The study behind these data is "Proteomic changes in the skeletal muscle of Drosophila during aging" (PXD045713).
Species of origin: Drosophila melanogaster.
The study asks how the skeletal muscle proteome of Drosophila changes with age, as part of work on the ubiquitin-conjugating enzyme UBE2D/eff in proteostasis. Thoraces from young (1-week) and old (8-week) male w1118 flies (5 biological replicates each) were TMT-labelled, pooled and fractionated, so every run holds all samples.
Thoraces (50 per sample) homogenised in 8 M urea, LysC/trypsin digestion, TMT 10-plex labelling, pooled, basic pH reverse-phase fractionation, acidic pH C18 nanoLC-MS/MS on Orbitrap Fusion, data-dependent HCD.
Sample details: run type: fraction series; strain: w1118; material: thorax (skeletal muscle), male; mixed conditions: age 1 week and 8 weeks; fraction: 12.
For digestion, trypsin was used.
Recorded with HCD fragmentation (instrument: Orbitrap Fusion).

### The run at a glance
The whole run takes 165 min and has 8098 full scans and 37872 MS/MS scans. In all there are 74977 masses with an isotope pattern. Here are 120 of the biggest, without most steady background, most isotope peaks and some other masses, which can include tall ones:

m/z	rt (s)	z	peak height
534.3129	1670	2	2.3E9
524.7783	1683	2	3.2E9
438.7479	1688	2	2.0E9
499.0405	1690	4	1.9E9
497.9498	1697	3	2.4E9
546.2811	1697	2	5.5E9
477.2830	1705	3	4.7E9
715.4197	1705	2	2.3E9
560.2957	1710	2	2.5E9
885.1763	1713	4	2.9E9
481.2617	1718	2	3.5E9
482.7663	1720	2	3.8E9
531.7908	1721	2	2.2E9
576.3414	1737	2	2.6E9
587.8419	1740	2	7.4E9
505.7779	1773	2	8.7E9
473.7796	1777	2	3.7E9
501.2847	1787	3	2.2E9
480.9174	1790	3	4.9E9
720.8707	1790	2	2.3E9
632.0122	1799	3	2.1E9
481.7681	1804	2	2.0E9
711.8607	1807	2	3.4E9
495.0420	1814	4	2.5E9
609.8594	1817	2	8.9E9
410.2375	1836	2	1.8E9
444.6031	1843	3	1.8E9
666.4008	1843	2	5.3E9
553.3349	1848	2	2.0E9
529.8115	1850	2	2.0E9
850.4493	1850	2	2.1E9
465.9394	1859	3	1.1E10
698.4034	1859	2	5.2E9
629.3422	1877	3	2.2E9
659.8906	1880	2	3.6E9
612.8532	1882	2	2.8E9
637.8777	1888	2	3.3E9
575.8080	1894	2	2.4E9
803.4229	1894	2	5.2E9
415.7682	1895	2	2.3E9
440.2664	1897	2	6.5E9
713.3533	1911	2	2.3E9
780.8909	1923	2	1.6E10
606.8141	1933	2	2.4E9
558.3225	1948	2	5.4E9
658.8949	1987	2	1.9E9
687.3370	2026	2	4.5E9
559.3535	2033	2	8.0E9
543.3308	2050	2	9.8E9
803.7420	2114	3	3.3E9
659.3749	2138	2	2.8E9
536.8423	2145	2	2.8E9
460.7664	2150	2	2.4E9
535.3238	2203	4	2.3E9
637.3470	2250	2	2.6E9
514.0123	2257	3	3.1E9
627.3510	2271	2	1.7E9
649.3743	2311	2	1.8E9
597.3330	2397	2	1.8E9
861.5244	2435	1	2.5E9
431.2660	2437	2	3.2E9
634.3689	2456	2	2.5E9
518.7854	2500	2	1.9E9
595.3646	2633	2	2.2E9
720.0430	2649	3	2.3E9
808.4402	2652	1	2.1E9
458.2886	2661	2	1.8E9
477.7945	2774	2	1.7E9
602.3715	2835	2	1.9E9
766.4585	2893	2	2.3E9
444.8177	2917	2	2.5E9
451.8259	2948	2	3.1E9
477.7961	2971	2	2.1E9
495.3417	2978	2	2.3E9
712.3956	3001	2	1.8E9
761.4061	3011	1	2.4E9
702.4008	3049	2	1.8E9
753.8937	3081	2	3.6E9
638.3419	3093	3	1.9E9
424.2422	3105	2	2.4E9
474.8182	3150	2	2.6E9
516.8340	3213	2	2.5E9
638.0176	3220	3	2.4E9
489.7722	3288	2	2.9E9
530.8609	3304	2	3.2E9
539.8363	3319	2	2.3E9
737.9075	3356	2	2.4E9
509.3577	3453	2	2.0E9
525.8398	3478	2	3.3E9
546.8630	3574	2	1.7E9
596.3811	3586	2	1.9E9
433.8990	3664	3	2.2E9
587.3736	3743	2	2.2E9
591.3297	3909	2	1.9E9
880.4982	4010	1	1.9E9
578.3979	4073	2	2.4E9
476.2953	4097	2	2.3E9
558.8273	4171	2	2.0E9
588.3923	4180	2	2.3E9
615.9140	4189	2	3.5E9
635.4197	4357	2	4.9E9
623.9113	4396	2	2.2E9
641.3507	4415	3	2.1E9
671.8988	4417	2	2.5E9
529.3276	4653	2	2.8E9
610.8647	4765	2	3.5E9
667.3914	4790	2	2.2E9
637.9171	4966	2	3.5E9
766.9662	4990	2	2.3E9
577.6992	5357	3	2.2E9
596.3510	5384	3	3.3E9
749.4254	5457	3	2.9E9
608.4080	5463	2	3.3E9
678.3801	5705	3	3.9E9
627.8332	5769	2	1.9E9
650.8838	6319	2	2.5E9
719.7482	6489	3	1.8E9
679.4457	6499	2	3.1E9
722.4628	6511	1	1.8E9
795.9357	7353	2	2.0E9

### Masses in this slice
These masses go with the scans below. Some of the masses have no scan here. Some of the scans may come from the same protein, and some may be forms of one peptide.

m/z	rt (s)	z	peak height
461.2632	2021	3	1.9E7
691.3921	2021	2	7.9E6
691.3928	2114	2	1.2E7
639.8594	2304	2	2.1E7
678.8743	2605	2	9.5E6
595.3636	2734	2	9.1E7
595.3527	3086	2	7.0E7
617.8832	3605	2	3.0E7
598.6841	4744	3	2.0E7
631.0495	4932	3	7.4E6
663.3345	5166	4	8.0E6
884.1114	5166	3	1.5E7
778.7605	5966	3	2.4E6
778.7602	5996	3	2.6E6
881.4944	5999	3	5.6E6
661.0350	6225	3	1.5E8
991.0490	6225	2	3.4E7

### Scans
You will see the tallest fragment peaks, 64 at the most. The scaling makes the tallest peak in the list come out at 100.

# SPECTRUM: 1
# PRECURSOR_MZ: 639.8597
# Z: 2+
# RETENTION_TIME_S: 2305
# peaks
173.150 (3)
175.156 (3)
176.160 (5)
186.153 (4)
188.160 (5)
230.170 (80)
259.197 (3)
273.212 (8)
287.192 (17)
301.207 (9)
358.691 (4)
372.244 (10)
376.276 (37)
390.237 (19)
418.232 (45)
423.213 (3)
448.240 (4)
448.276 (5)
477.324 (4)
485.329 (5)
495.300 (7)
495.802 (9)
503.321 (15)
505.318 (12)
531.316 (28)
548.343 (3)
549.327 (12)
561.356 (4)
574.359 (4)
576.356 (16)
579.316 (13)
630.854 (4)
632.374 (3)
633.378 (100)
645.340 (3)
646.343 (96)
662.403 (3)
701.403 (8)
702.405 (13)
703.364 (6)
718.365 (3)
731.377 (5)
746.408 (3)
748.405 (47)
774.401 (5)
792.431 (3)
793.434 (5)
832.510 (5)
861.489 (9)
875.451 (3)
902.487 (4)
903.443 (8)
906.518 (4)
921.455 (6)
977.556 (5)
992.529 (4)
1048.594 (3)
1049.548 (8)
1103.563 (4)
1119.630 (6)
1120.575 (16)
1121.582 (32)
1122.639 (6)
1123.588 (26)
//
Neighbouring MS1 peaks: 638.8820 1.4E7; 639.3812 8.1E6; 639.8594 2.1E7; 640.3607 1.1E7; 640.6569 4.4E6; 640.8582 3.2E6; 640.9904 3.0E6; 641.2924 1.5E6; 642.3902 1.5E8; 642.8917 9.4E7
Labelled peaks: y1 +K[TMT6plex] at 376.276, y2 +E at 505.318, y3 +A at 576.356, y4 +G at 633.378, y5 +D at 748.405, y6 +I at 861.489, y7 +M at 992.529, b1 +[TMT6plex]-G at 287.192, b2 +M at 418.232, b3 +I at 531.316, b4 +D at 646.343, b5 +G at 703.364, b6 +A at 774.401, b7 +E at 903.443, y5-NH3 at 731.377, a1 at 259.197, a2 at 390.237, a3 at 503.321, a6 at 746.408, a7 at 875.451, precursor-H2O++ at 630.854, tag ion at 230.170
Suggested sequence: [TMT6plex]-GMIDGAEK[TMT6plex]
Match confidence: 0.99
Source protein: Hypoxia up-regulated protein 1 (Grp170, O46067)

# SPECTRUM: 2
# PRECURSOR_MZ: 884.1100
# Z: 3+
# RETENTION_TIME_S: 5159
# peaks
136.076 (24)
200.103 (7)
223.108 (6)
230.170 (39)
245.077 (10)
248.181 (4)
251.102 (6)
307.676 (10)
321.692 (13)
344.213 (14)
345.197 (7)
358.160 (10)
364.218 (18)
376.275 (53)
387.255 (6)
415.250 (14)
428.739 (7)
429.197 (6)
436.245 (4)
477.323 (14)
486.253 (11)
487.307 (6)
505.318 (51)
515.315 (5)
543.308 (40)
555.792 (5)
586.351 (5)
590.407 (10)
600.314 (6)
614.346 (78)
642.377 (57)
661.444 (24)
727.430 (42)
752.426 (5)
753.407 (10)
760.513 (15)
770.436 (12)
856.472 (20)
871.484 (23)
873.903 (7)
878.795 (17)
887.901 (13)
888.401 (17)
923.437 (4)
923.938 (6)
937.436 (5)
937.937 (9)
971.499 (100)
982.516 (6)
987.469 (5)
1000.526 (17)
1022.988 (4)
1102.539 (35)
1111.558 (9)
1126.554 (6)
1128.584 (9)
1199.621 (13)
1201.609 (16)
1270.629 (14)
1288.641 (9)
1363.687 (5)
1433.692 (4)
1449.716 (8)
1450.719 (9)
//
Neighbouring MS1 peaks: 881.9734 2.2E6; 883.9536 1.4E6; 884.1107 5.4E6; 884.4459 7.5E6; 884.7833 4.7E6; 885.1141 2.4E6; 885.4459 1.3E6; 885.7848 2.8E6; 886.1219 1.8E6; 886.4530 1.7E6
Labelled peaks: y1 +K[TMT6plex] at 376.275, y2 +E at 505.318, y3 +H at 642.377, y3++ at 321.692, y4 +Q at 770.436, y5 +T at 871.484, y5++ at 436.245, y6 +E at 1000.526, y7 +Q at 1128.584, y8 +A at 1199.621, y8++ at 600.314, y10 +SY at 1449.716, b1 +[TMT6plex]-N at 344.213, b2 +A at 415.250, b3 +Q at 543.308, b4 +A at 614.346, b5 +I at 727.430, b6 +E at 856.472, b7 +D at 971.499, b8 +M at 1102.539, b9 +V at 1201.609, b10 +S at 1288.641, y2-H2O at 487.307, y4-H2O at 752.426, y4-NH3 at 753.407, y6-H2O at 982.516, y7-NH3 at 1111.558, y7-H2O++ at 555.792, b10-H2O at 1270.629, b11-H2O at 1433.692, a2 at 387.255, a3 at 515.315, a4 at 586.351, internal AQ at 200.103, internal SY-CO at 223.108, internal ED at 245.077, internal SY at 251.102, internal IED at 358.160, internal AIED at 429.197, Imm-Y at 136.076, tag ion at 230.170, y10 iso1 at 1450.719
Suggested sequence: [TMT6plex]-NAQAIEDMVSYAQETQHEK[TMT6plex]
Match confidence: 0.99
Source protein: 26S proteasome non-ATPase regulatory subunit 1 (Rpn2, Q9V3P6)

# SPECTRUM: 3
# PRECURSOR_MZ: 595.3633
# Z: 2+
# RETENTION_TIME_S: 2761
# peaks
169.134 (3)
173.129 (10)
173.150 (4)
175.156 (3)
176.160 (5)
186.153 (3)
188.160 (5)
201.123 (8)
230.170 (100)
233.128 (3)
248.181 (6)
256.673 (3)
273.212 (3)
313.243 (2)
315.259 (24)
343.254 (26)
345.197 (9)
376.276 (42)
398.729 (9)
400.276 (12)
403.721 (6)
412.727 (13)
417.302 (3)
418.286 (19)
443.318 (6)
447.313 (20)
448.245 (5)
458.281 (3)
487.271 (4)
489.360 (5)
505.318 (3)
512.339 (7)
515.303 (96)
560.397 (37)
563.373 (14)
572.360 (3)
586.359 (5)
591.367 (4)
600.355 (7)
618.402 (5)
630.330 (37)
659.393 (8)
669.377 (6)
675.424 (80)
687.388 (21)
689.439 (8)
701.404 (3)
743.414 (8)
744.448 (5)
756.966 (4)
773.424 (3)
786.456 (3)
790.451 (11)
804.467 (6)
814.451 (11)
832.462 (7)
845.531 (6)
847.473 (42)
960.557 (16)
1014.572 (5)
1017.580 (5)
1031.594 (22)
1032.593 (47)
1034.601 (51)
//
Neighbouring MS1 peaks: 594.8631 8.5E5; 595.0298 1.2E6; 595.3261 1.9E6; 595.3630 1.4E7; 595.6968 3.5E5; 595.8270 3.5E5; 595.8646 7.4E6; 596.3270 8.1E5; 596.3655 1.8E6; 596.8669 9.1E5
Labelled peaks: y1 +K[TMT6plex] at 376.276, y2 +A at 447.313, y3 +I at 560.397, y4 +D at 675.424, y5 +D at 790.451, y6 +G at 847.473, b1 +[TMT6plex]-I at 343.254, b2 +G at 400.276, b3 +D at 515.303, b4 +D at 630.330, b5 +I at 743.414, b6 +A at 814.451, y5-NH3 at 773.424, a1 at 315.259, a6 at 786.456, precursor-H2O++ at 586.359, tag ion at 230.170
Suggested sequence: [TMT6plex]-IGDDIAK[TMT6plex]
Match confidence: 0.99
Source protein: Large ribosomal subunit protein uL11 (RpL12, Q4V5X9)

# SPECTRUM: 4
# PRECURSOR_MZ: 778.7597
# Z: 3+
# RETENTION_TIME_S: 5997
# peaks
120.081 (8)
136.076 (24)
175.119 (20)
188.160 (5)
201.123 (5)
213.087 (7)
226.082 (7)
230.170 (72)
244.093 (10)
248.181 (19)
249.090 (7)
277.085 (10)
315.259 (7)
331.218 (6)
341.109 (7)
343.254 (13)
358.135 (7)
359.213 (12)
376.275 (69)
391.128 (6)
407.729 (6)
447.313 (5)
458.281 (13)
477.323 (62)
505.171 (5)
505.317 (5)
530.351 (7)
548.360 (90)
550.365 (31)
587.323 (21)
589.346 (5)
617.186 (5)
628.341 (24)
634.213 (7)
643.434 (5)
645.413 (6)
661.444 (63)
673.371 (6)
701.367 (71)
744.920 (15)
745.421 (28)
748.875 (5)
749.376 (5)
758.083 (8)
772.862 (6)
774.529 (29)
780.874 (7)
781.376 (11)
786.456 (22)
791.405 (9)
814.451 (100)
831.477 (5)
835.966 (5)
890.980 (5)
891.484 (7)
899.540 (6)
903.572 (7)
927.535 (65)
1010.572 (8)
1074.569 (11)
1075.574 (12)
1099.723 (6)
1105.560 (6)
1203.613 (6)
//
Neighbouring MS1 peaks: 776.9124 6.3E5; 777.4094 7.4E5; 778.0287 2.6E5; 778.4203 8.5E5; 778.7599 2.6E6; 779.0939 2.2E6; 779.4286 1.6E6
Labelled peaks: y1 +K[TMT6plex] at 376.275, y2 +T at 477.323, y3 +A at 548.360, y4 +L at 661.444, y5 +L at 774.529, y6 +E at 903.572, b1 +[TMT6plex]-E at 359.213, b2 +V at 458.281, b3 +E at 587.323, b4 +N at 701.367, b5 +L at 814.451, b6 +I at 927.535, b7 +M[Oxidation] at 1074.569, b8 +E at 1203.613, y3-H2O at 530.351, y4-H2O at 643.434, b7-CH4SO at 1010.572, a1 at 331.218, a4 at 673.371, a5 at 786.456, a6 at 899.540, internal EN-H2O at 226.082, internal EN at 244.093, internal M[Oxidation]E-CO at 249.090, internal M[Oxidation]E at 277.085, internal ENN at 358.135, internal M[Oxidation]EN at 391.128, internal M[Oxidation]ENN at 505.171, tag ion at 230.170, b7 iso1 at 1075.574
Suggested sequence: [TMT6plex]-EVENLIM[Oxidation]ENNELLATK[TMT6plex]
Match confidence: 0.99
Source protein: JNK-interacting protein 3 (syd, Q9GQF1)

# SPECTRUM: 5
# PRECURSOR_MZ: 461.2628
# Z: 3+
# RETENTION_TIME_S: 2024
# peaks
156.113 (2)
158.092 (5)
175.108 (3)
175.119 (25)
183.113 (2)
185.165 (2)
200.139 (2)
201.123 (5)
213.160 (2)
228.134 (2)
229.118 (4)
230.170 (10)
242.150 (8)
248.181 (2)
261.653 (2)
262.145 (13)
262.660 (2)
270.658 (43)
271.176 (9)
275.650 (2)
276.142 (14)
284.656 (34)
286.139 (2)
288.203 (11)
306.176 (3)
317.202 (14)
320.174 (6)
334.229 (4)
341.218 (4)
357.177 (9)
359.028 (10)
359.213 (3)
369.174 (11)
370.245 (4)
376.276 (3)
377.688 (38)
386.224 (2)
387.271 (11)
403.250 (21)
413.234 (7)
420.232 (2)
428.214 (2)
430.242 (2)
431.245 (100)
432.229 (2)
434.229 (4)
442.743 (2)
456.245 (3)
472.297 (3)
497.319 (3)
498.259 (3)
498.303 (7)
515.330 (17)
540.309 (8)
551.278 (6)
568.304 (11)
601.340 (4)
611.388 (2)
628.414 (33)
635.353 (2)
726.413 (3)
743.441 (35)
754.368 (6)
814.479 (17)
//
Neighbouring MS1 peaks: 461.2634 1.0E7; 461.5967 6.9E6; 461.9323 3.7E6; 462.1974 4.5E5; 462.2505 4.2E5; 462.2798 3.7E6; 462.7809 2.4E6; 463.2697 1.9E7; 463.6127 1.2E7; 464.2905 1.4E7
Labelled peaks: y1 +R at 175.119, y2 +L at 288.203, y3 +V at 387.271, y4 +Q at 515.330, y5 +L at 628.414, y6 +D at 743.441, y7 +A at 814.479, b1 +[TMT6plex]-S at 317.202, b2 +N at 431.245, b3 +H at 568.304, b3++ at 284.656, b4++ +A at 320.174, b5 +D at 754.368, b5++ at 377.688, b6++ +L at 434.229, b7++ +Q at 498.259, y1-NH3 at 158.092, y2-NH3 at 271.176, y3-NH3 at 370.245, y4-H2O at 497.319, y4-NH3 at 498.303, y5-NH3 at 611.388, y6-NH3 at 726.413, b2-H2O at 413.234, b3-NH3 at 551.278, b3-H2O++ at 275.650, b3-NH3++ at 276.142, b5-NH3++ at 369.174, a2 at 403.250, a3 at 540.309, internal VL-CO at 185.165, internal QV-CO at 200.139, internal DL-CO at 201.123, internal VL at 213.160, internal QV at 228.134, internal DL at 229.118, internal LQ at 242.150, internal LQV at 341.218, internal DLQ at 357.177, internal ADLQ at 428.214, internal DLQV at 456.245, tag ion at 230.170
Suggested sequence: [TMT6plex]-SNHADLQVLR
Match confidence: 0.99
Source protein: 26S proteasome non-ATPase regulatory subunit 1 (Rpn2, Q9V3P6)

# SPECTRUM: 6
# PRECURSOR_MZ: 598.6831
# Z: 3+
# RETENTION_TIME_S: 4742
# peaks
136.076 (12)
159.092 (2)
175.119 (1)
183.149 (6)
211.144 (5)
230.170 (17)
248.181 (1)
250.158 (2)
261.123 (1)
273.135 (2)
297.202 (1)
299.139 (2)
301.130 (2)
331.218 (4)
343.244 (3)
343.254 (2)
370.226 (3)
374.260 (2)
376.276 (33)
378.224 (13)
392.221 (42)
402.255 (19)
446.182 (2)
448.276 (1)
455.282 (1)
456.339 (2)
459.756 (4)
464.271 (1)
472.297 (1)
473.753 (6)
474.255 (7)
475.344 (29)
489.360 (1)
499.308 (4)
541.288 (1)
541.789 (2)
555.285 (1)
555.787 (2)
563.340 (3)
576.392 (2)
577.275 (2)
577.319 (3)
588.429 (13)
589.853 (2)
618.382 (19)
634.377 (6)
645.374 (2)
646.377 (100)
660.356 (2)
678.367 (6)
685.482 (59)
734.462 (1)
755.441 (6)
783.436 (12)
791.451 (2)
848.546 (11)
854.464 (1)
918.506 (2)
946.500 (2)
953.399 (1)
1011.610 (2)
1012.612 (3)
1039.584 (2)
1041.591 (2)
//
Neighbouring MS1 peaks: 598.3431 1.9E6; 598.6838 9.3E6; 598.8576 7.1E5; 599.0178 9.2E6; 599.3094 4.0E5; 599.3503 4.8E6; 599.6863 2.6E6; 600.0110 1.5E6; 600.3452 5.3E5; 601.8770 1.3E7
Labelled peaks: y1 +K[TMT6plex] at 376.276, y2 +V at 475.344, y3 +L at 588.429, y4 +P at 685.482, y4++ at 343.244, y5 +Y at 848.546, y6 +Y at 1011.610, b1 +[TMT6plex]-T at 331.218, b2 +A at 402.255, b3 +P at 499.308, b4 +F at 646.377, b5 +H at 783.436, b5++ at 392.221, b6 +Y at 946.500, b6++ at 473.753, b7++ +Y at 555.285, b9++ +PL at 660.356, a2 at 374.260, a4 at 618.382, a5 at 755.441, a6 at 918.506, internal PL-CO at 183.149, internal PL at 211.144, internal YP at 261.123, internal HY-CO at 273.135, internal HY at 301.130, Imm-Y at 136.076, tag ion at 230.170, b6++ iso1 at 474.255, y6 iso1 at 1012.612
Suggested sequence: [TMT6plex]-TAPFHYYPLVK[TMT6plex]
Match confidence: 0.99
Source protein: LD38433p (Dmel\CG5112, Q9VBQ5)

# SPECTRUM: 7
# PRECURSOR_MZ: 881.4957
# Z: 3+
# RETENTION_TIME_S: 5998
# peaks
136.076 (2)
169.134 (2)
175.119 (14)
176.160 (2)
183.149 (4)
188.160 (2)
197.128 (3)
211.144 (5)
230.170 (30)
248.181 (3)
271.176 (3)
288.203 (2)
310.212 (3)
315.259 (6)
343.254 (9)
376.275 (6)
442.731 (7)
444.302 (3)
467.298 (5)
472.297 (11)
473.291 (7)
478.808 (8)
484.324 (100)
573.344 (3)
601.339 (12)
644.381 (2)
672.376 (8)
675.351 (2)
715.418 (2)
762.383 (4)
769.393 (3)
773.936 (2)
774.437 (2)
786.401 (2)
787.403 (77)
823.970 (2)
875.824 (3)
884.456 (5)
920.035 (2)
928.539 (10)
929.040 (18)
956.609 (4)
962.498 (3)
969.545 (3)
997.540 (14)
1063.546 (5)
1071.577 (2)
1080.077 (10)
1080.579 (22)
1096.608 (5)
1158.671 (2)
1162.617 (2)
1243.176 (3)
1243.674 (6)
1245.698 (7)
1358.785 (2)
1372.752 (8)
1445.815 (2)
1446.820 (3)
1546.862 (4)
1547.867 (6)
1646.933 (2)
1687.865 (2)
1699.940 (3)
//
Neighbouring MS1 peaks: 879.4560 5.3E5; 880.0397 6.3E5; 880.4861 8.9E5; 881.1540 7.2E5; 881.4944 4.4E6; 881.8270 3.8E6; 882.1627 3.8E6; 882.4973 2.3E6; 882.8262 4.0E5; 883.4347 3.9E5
Labelled peaks: y1 +R at 175.119, y2 +L at 288.203, y4 +PV at 484.324, y6 +K[TMT6plex]D at 956.609, y6++ at 478.808, y8 +SD at 1158.671, y9 +S at 1245.698, y10 +L at 1358.785, y11 +S at 1445.815, y12 +T at 1546.862, y12++ at 773.936, y15++ +PLV at 928.539, b1 +[TMT6plex]-L at 343.254, b2 +E at 472.297, b3 +E at 601.339, b4 +A at 672.376, b5 +D at 787.403, b6 +P at 884.456, b7 +L at 997.540, b8 +V at 1096.608, b16++ at 1080.077, y2-NH3 at 271.176, y4-NH3 at 467.298, b5-H2O at 769.393, a1 at 315.259, a2 at 444.302, a3 at 573.344, a4 at 644.381, a7 at 969.545, precursor-NH3+++ at 875.824, internal PV-CO at 169.134, internal PL-CO at 183.149, internal PV at 197.128, internal PL at 211.144, internal PLV at 310.212, internal DK[TMT6plex] at 473.291, internal SDK[TMT6plex]D at 675.351, tag ion at 230.170, y12++ iso1 at 774.437, y15++ iso1 at 929.040, b16++ iso1 at 1080.579, y11 iso1 at 1446.820, y12 iso1 at 1547.867
Suggested sequence: [TMT6plex]-LEEADPLVTSLSSDK[TMT6plex]DPVLR
Match confidence: 0.99
Source protein: 26S proteasome non-ATPase regulatory subunit 1 (Rpn2, Q9V3P6)

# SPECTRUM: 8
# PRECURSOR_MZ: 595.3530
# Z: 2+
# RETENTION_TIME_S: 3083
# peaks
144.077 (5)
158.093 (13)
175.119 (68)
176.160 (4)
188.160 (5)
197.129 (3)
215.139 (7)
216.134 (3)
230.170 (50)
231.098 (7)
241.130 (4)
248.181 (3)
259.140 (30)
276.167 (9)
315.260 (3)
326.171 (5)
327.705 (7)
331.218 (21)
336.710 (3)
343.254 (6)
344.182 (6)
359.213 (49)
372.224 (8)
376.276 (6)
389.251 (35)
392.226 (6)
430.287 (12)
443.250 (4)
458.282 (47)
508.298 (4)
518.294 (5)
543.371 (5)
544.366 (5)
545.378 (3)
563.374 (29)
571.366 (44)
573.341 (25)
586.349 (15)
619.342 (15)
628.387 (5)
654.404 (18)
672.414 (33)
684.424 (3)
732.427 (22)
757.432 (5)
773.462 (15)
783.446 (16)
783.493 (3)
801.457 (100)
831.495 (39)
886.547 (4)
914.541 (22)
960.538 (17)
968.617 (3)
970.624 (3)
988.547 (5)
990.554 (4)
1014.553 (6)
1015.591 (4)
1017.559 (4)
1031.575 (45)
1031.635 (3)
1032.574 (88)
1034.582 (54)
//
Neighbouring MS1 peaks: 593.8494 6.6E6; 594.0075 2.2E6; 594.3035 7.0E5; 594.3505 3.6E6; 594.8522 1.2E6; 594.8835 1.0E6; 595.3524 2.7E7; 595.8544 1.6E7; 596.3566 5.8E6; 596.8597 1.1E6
Labelled peaks: y1 +R at 175.119, y2 +T at 276.167, y3 +I at 389.251, y4 +E at 518.294, y5 +T at 619.342, y6 +I at 732.427, y7 +V at 831.495, b1 +[TMT6plex]-E at 359.213, b2 +V at 458.282, b3 +I at 571.366, b4 +T at 672.414, b5 +E at 801.457, b6 +I at 914.541, b7 +T at 1015.591, y1-NH3 at 158.093, y2-NH3 at 259.140, y3-NH3 at 372.224, b4-H2O at 654.404, b5-H2O at 783.446, a1 at 331.218, a2 at 430.287, a3 at 543.371, a5 at 773.462, a6 at 886.547, precursor-H2O++ at 586.349, internal IT-H2O at 197.129, internal IT at 215.139, internal TE at 231.098, internal ITE-H2O at 326.171, internal ITE at 344.182, internal VITE at 443.250, tag ion at 230.170
Suggested sequence: [TMT6plex]-EVITEITR
Match confidence: 0.99
Source protein: Programmed cell death protein 4 (Pdcd4, Q9VY91)

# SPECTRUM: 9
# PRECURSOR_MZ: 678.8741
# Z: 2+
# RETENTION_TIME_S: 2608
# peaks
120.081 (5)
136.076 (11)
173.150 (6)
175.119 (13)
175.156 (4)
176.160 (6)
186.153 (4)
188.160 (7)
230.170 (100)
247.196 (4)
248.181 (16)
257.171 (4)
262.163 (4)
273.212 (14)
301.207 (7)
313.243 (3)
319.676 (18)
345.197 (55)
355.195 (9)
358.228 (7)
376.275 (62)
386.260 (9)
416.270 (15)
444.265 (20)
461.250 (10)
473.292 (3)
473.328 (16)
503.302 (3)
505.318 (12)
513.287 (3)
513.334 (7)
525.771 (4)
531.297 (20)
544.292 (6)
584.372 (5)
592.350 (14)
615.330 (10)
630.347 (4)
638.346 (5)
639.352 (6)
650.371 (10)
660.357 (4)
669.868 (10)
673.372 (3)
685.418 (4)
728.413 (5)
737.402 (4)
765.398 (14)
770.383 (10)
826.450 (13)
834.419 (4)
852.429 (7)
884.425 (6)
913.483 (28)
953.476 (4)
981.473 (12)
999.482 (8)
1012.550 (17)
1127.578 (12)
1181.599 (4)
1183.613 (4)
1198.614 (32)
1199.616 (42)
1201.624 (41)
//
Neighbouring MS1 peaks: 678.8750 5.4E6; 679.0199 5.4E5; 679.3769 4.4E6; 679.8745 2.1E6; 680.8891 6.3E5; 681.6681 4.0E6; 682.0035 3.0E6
Labelled peaks: y1 +K[TMT6plex] at 376.275, y2 +E at 505.318, y3 +S at 592.350, y5 +FS at 826.450, y6 +S at 913.483, y7 +V at 1012.550, b1 +[TMT6plex]-D at 345.197, b2 +V at 444.265, b3 +S at 531.297, b5 +FS at 765.398, b6 +S at 852.429, b7 +E at 981.473, b3-H2O at 513.287, b4-H2O at 660.357, b6-H2O at 834.419, a2 at 416.270, a3 at 503.302, a5 at 737.402, a7 at 953.476, precursor-H2O++ at 669.868, Imm-F at 120.081, tag ion at 230.170
Suggested sequence: [TMT6plex]-DVSFSSEK[TMT6plex]
Match confidence: 0.99
Source protein: Inositol polyphosphate 1-phosphatase (Ipp, O76455)

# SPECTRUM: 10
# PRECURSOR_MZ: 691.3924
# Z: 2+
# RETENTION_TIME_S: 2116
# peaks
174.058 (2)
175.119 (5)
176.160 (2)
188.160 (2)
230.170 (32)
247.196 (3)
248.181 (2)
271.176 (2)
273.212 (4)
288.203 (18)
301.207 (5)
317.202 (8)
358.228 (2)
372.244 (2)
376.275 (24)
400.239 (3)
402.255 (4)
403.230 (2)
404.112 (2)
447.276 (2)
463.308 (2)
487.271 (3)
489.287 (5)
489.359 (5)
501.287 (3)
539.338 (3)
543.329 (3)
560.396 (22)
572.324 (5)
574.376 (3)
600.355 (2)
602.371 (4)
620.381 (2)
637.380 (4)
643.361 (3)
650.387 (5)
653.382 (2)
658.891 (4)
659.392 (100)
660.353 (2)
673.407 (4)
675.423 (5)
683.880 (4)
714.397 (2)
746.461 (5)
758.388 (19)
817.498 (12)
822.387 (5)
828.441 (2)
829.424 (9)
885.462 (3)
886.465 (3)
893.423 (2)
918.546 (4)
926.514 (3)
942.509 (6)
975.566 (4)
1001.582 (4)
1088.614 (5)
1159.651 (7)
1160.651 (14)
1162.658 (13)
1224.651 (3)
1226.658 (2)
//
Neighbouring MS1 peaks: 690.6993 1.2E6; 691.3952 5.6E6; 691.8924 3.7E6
Labelled peaks: y1 +K[TMT6plex] at 376.275, y2 +I at 489.359, y3 +A at 560.396, y4 +D at 675.423, y5 +A at 746.461, y6 +A at 817.498, y7 +T at 918.546, b1 +[TMT6plex]-S at 317.202, b6 at 822.387, b7 +A at 893.423, y8-CH4SO at 1001.582, b2-CH4SO at 400.239, b3-CH4SO at 501.287, b4-CH4SO at 572.324, b5-CH4SO at 643.361, b6-CH4SO at 758.388, b7-CH4SO at 829.424, b8-CH4SO at 942.509, precursor-CH4SO++ at 659.392, tag ion at 230.170
Suggested sequence: [TMT6plex]-SM[Oxidation]TAADAIK[TMT6plex]
Match confidence: 0.99
Source protein: E1 ubiquitin-activating enzyme (Uba1, Q8T0L3)

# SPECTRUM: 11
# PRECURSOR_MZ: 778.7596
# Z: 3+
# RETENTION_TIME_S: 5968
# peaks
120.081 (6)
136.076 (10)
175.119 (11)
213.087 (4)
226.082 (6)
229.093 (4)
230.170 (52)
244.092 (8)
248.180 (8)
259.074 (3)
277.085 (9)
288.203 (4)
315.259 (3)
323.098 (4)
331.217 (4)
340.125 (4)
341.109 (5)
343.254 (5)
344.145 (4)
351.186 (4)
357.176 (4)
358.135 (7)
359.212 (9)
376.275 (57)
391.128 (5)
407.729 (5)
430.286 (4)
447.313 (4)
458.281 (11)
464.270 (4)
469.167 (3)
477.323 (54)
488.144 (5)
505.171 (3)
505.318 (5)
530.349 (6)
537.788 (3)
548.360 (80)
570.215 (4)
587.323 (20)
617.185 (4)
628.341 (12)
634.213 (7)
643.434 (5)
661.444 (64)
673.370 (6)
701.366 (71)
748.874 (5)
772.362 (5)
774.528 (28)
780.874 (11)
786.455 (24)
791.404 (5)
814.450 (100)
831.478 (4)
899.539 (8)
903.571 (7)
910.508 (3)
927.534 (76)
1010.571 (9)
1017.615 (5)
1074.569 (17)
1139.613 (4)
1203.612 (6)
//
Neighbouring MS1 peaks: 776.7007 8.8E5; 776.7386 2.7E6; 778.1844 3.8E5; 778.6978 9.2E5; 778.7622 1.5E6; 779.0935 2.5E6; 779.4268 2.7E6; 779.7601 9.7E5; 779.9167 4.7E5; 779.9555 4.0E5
Same precursor as scan 4 and at about the same time. The peaks in common include that scan's b7, b8, y1, y2, y3, y4, y5 and y6.
Labelled peaks: y1 +K[TMT6plex] at 376.275, y2 +T at 477.323, y3 +A at 548.360, y4 +L at 661.444, y5 +L at 774.528, y6 +E at 903.571, y7 +N at 1017.615, b1 +[TMT6plex]-E at 359.212, b2 +V at 458.281, b3 +E at 587.323, b4 +N at 701.366, b5 +L at 814.450, b6 +I at 927.534, b7 +M[Oxidation] at 1074.569, b8 +E at 1203.612, y3-H2O at 530.349, y4-H2O at 643.434, b6-NH3 at 910.508, b7-CH4SO at 1010.571, b8-CH4SO at 1139.613, a1 at 331.217, a2 at 430.286, a4 at 673.370, a5 at 786.455, a6 at 899.539, internal EN-H2O at 226.082, internal NN at 229.093, internal EN at 244.092, internal M[Oxidation]E-H2O at 259.074, internal M[Oxidation]E at 277.085, internal ENN-H2O at 340.125, internal ENL at 357.176, internal ENN at 358.135, internal M[Oxidation]EN at 391.128, internal M[Oxidation]ENN at 505.171, tag ion at 230.170
Suggested sequence: [TMT6plex]-EVENLIM[Oxidation]ENNELLATK[TMT6plex]
Match confidence: 0.99
Source protein: JNK-interacting protein 3 (syd, Q9GQF1)

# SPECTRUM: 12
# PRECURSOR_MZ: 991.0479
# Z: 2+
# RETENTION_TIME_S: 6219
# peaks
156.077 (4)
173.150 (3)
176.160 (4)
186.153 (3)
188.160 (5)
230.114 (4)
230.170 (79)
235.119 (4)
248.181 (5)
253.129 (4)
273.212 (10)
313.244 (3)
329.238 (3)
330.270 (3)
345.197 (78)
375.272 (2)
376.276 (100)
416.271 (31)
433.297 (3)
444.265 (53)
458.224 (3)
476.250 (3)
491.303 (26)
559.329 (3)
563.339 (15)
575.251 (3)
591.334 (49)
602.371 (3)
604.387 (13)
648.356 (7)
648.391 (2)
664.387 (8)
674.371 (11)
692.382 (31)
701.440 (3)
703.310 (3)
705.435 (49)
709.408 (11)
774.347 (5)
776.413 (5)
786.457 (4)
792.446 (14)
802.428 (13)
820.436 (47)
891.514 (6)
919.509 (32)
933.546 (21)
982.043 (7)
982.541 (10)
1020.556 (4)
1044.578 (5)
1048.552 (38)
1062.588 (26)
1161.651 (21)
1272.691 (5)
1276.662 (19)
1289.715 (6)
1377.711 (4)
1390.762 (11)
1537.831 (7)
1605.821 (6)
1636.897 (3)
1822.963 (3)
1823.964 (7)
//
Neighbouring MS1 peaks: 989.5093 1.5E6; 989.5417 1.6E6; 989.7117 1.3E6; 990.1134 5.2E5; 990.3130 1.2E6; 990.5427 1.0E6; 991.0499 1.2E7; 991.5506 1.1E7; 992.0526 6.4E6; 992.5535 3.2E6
Labelled peaks: y1 +K[TMT6plex] at 376.276, y2 +D at 491.303, y3 +L at 604.387, y4 +T at 705.435, y6 +ID at 933.546, y7 +E at 1062.588, y9 +QV at 1289.715, y10 +T at 1390.762, y11 +F at 1537.831, y12 +V at 1636.897, b1 +[TMT6plex]-D at 345.197, b2 +V at 444.265, b3 +F at 591.334, b4 +T at 692.382, b5 +Q at 820.436, b6 +V at 919.509, b7 +E at 1048.552, b9 +ID at 1276.662, b10 +T at 1377.711, b12 +LD at 1605.821, y7-H2O at 1044.578, y9-NH3 at 1272.691, b4-H2O at 674.371, b5-H2O at 802.428, a2 at 416.271, a3 at 563.339, a4 at 664.387, a5 at 792.446, a6 at 891.514, a7 at 1020.556, precursor-H2O++ at 982.043, precursor-NH3++ at 982.541, internal TQ at 230.114, internal TQVE at 458.224, internal VFTQ at 476.250, tag ion at 230.170
Suggested sequence: [TMT6plex]-DVFTQVEIDTLDK[TMT6plex]
Match confidence: 0.99
Source protein: Hypoxia up-regulated protein 1 (Grp170, O46067)

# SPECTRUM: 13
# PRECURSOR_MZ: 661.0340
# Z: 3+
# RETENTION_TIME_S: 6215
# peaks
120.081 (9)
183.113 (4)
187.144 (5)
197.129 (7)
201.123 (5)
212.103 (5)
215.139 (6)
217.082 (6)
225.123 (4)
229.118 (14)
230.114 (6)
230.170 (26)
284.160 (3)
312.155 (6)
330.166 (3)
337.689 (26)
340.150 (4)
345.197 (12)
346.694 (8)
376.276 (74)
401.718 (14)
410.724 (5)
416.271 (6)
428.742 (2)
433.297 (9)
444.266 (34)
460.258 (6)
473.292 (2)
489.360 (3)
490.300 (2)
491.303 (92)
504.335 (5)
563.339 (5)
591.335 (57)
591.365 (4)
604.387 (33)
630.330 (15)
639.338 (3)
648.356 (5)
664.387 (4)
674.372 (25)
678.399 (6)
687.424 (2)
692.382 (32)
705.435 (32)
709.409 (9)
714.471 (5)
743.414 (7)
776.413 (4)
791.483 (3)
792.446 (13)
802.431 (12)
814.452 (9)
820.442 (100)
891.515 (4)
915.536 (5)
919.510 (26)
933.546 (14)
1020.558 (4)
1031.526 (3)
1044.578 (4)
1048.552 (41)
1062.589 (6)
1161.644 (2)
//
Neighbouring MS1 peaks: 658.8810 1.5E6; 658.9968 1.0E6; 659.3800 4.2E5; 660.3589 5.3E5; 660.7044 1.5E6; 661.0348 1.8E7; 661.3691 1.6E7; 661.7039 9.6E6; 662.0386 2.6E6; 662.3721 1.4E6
The same neutral mass as scan 12, at another charge and at about the same time. Shared peaks include that scan's b6, b7, y1, y2, y3, y4, y6 and y7.
Labelled peaks: y1 +K[TMT6plex] at 376.276, y2 +D at 491.303, y3 +L at 604.387, y4 +T at 705.435, y6 +ID at 933.546, y7 +E at 1062.589, b1 +[TMT6plex]-D at 345.197, b2 +V at 444.266, b3 +F at 591.335, b4 +T at 692.382, b5 +Q at 820.442, b6 +V at 919.510, b7 +E at 1048.552, b8 +I at 1161.644, y2-H2O at 473.292, y4-H2O at 687.424, y6-H2O at 915.536, y7-H2O at 1044.578, b4-H2O at 674.372, b5-H2O at 802.431, b7-NH3 at 1031.526, a2 at 416.271, a3 at 563.339, a4 at 664.387, a5 at 792.446, a6 at 891.515, a7 at 1020.558, internal TL-CO at 187.144, internal TL-H2O at 197.129, internal VE-CO at 201.123, internal TQ-H2O at 212.103, internal TL at 215.139, internal DT at 217.082, internal VE at 229.118, internal TQ at 230.114, internal IDT-H2O at 312.155, internal IDT at 330.166, Imm-F at 120.081, tag ion at 230.170
Suggested sequence: [TMT6plex]-DVFTQVEIDTLDK[TMT6plex]
Match confidence: 0.99
Source protein: Hypoxia up-regulated protein 1 (Grp170, O46067)

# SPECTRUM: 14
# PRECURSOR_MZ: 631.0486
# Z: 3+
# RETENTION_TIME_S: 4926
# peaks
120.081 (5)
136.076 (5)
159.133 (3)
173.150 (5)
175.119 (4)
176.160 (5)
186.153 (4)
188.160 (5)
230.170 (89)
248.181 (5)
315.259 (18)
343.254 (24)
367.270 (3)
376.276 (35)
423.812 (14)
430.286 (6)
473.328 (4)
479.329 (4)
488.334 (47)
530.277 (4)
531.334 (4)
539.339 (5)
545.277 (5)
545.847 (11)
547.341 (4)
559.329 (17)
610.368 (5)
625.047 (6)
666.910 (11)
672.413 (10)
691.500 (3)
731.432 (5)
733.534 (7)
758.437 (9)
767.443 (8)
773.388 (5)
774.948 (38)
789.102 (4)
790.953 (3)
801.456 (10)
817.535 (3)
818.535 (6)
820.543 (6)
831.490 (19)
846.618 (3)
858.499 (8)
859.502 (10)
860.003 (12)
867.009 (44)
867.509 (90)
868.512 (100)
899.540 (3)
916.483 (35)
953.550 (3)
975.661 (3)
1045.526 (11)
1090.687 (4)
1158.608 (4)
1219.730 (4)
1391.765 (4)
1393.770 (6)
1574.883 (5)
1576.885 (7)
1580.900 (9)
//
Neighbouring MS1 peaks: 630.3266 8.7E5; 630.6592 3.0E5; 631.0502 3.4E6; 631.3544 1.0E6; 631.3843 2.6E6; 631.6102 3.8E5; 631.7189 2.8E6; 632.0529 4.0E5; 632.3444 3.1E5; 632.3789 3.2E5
Labelled peaks: y1 +K[TMT6plex] at 376.276, y2 +K[TMT6plex] at 733.534, y2++ at 367.270, y3 +L at 846.618, y3++ at 423.812, y4 +E at 975.661, y4++ at 488.334, y5 +D at 1090.687, y5++ at 545.847, y6 +E at 1219.730, y6++ at 610.368, y7++ +L at 666.910, y8++ +E at 731.432, y9++ +S at 774.948, b1 +[TMT6plex]-I at 343.254, b2 +S at 430.286, b3 +E at 559.329, b4 +L at 672.413, b5 +E at 801.456, b6 +D at 916.483, b7 +E at 1045.526, b8 +L at 1158.608, b9++ +K[TMT6plex] at 758.437, y4-H2O++ at 479.329, a1 at 315.259, a3 at 531.334, precursor-H2O+++ at 625.047, tag ion at 230.170
Suggested sequence: [TMT6plex]-ISELEDELK[TMT6plex]K[TMT6plex]
Match confidence: 0.99
Source protein: JNK-interacting protein 3 (syd, Q9GQF1)

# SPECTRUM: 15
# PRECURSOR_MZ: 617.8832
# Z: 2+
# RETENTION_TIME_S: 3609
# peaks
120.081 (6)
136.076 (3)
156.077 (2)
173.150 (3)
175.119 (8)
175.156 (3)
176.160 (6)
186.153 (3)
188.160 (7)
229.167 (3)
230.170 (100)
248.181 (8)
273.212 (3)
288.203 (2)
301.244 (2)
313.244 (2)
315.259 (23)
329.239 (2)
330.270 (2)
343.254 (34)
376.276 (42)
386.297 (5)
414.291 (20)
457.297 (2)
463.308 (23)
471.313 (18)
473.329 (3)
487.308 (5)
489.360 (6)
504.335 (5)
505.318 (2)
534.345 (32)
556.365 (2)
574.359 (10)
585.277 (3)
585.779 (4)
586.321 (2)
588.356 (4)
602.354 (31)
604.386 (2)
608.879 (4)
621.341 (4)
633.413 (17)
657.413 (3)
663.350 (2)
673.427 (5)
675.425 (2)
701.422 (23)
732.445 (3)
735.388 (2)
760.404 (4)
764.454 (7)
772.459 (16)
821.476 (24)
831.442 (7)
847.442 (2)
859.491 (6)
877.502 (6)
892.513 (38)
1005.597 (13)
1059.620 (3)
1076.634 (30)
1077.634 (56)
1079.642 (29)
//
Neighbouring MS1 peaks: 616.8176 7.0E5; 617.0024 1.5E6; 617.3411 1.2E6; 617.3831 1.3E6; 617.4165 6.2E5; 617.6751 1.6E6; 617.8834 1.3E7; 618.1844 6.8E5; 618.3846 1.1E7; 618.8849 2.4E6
Labelled peaks: y1 +K[TMT6plex] at 376.276, y2 +S at 463.308, y3 +A at 534.345, y4 +V at 633.413, y5 +M at 764.454, y6 +G at 821.476, y7 +A at 892.513, b1 +[TMT6plex]-L at 343.254, b2 +A at 414.291, b3 +G at 471.313, b4 +M at 602.354, b5 +V at 701.422, b6 +A at 772.459, b7 +S at 859.491, a1 at 315.259, a2 at 386.297, a4 at 574.359, a5 at 673.427, precursor-H2O++ at 608.879, tag ion at 230.170
Suggested sequence: [TMT6plex]-LAGMVASK[TMT6plex]
Match confidence: 0.99
Source protein: 26S proteasome non-ATPase regulatory subunit 1 (Rpn2, Q9V3P6)

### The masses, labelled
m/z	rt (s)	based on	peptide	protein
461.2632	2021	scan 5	[TMT6plex]-SNHADLQVLR	Rpn2
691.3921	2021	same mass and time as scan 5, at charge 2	[TMT6plex]-SNHADLQVLR	Rpn2
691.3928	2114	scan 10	[TMT6plex]-SM[Oxidation]TAADAIK[TMT6plex]	Uba1
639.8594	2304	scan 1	[TMT6plex]-GMIDGAEK[TMT6plex]	Grp170
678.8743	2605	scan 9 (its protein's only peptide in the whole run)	[TMT6plex]-DVSFSSEK[TMT6plex]	Ipp (rests on one peptide)
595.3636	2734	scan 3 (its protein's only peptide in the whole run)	[TMT6plex]-IGDDIAK[TMT6plex]	RpL12 (rests on one peptide)
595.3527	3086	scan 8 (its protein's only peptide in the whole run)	[TMT6plex]-EVITEITR	Pdcd4 (rests on one peptide)
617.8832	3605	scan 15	[TMT6plex]-LAGMVASK[TMT6plex]	Rpn2
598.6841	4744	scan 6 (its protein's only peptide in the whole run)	[TMT6plex]-TAPFHYYPLVK[TMT6plex]	LD38433p (Q9VBQ5) (rests on one peptide)
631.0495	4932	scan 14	[TMT6plex]-ISELEDELK[TMT6plex]K[TMT6plex]	syd
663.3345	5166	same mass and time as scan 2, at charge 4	[TMT6plex]-NAQAIEDMVSYAQETQHEK[TMT6plex]	Rpn2
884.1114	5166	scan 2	[TMT6plex]-NAQAIEDMVSYAQETQHEK[TMT6plex]	Rpn2
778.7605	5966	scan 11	[TMT6plex]-EVENLIM[Oxidation]ENNELLATK[TMT6plex]	syd
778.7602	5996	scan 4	[TMT6plex]-EVENLIM[Oxidation]ENNELLATK[TMT6plex]	syd
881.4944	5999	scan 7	[TMT6plex]-LEEADPLVTSLSSDK[TMT6plex]DPVLR	Rpn2
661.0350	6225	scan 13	[TMT6plex]-DVFTQVEIDTLDK[TMT6plex]	Grp170
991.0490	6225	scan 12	[TMT6plex]-DVFTQVEIDTLDK[TMT6plex]	Grp170

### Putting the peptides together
- Scans 1, 12 and 13: 2 peptides of Hypoxia up-regulated protein 1 (Grp170, O46067). These scans cover residues 765-772 and 789-801 of its 923 residues.
- Scans 2, 5, 7 and 15: 4 peptides of 26S proteasome non-ATPase regulatory subunit 1 (Rpn2, Q9V3P6). These scans cover residues 60-67, 360-369, 540-558 and 575-594 of its 1020 residues.
- Scans 4, 11 and 14: 2 peptides of JNK-interacting protein 3 (syd, Q9GQF1). These scans cover residues 365-380 and 422-431 of its 1227 residues.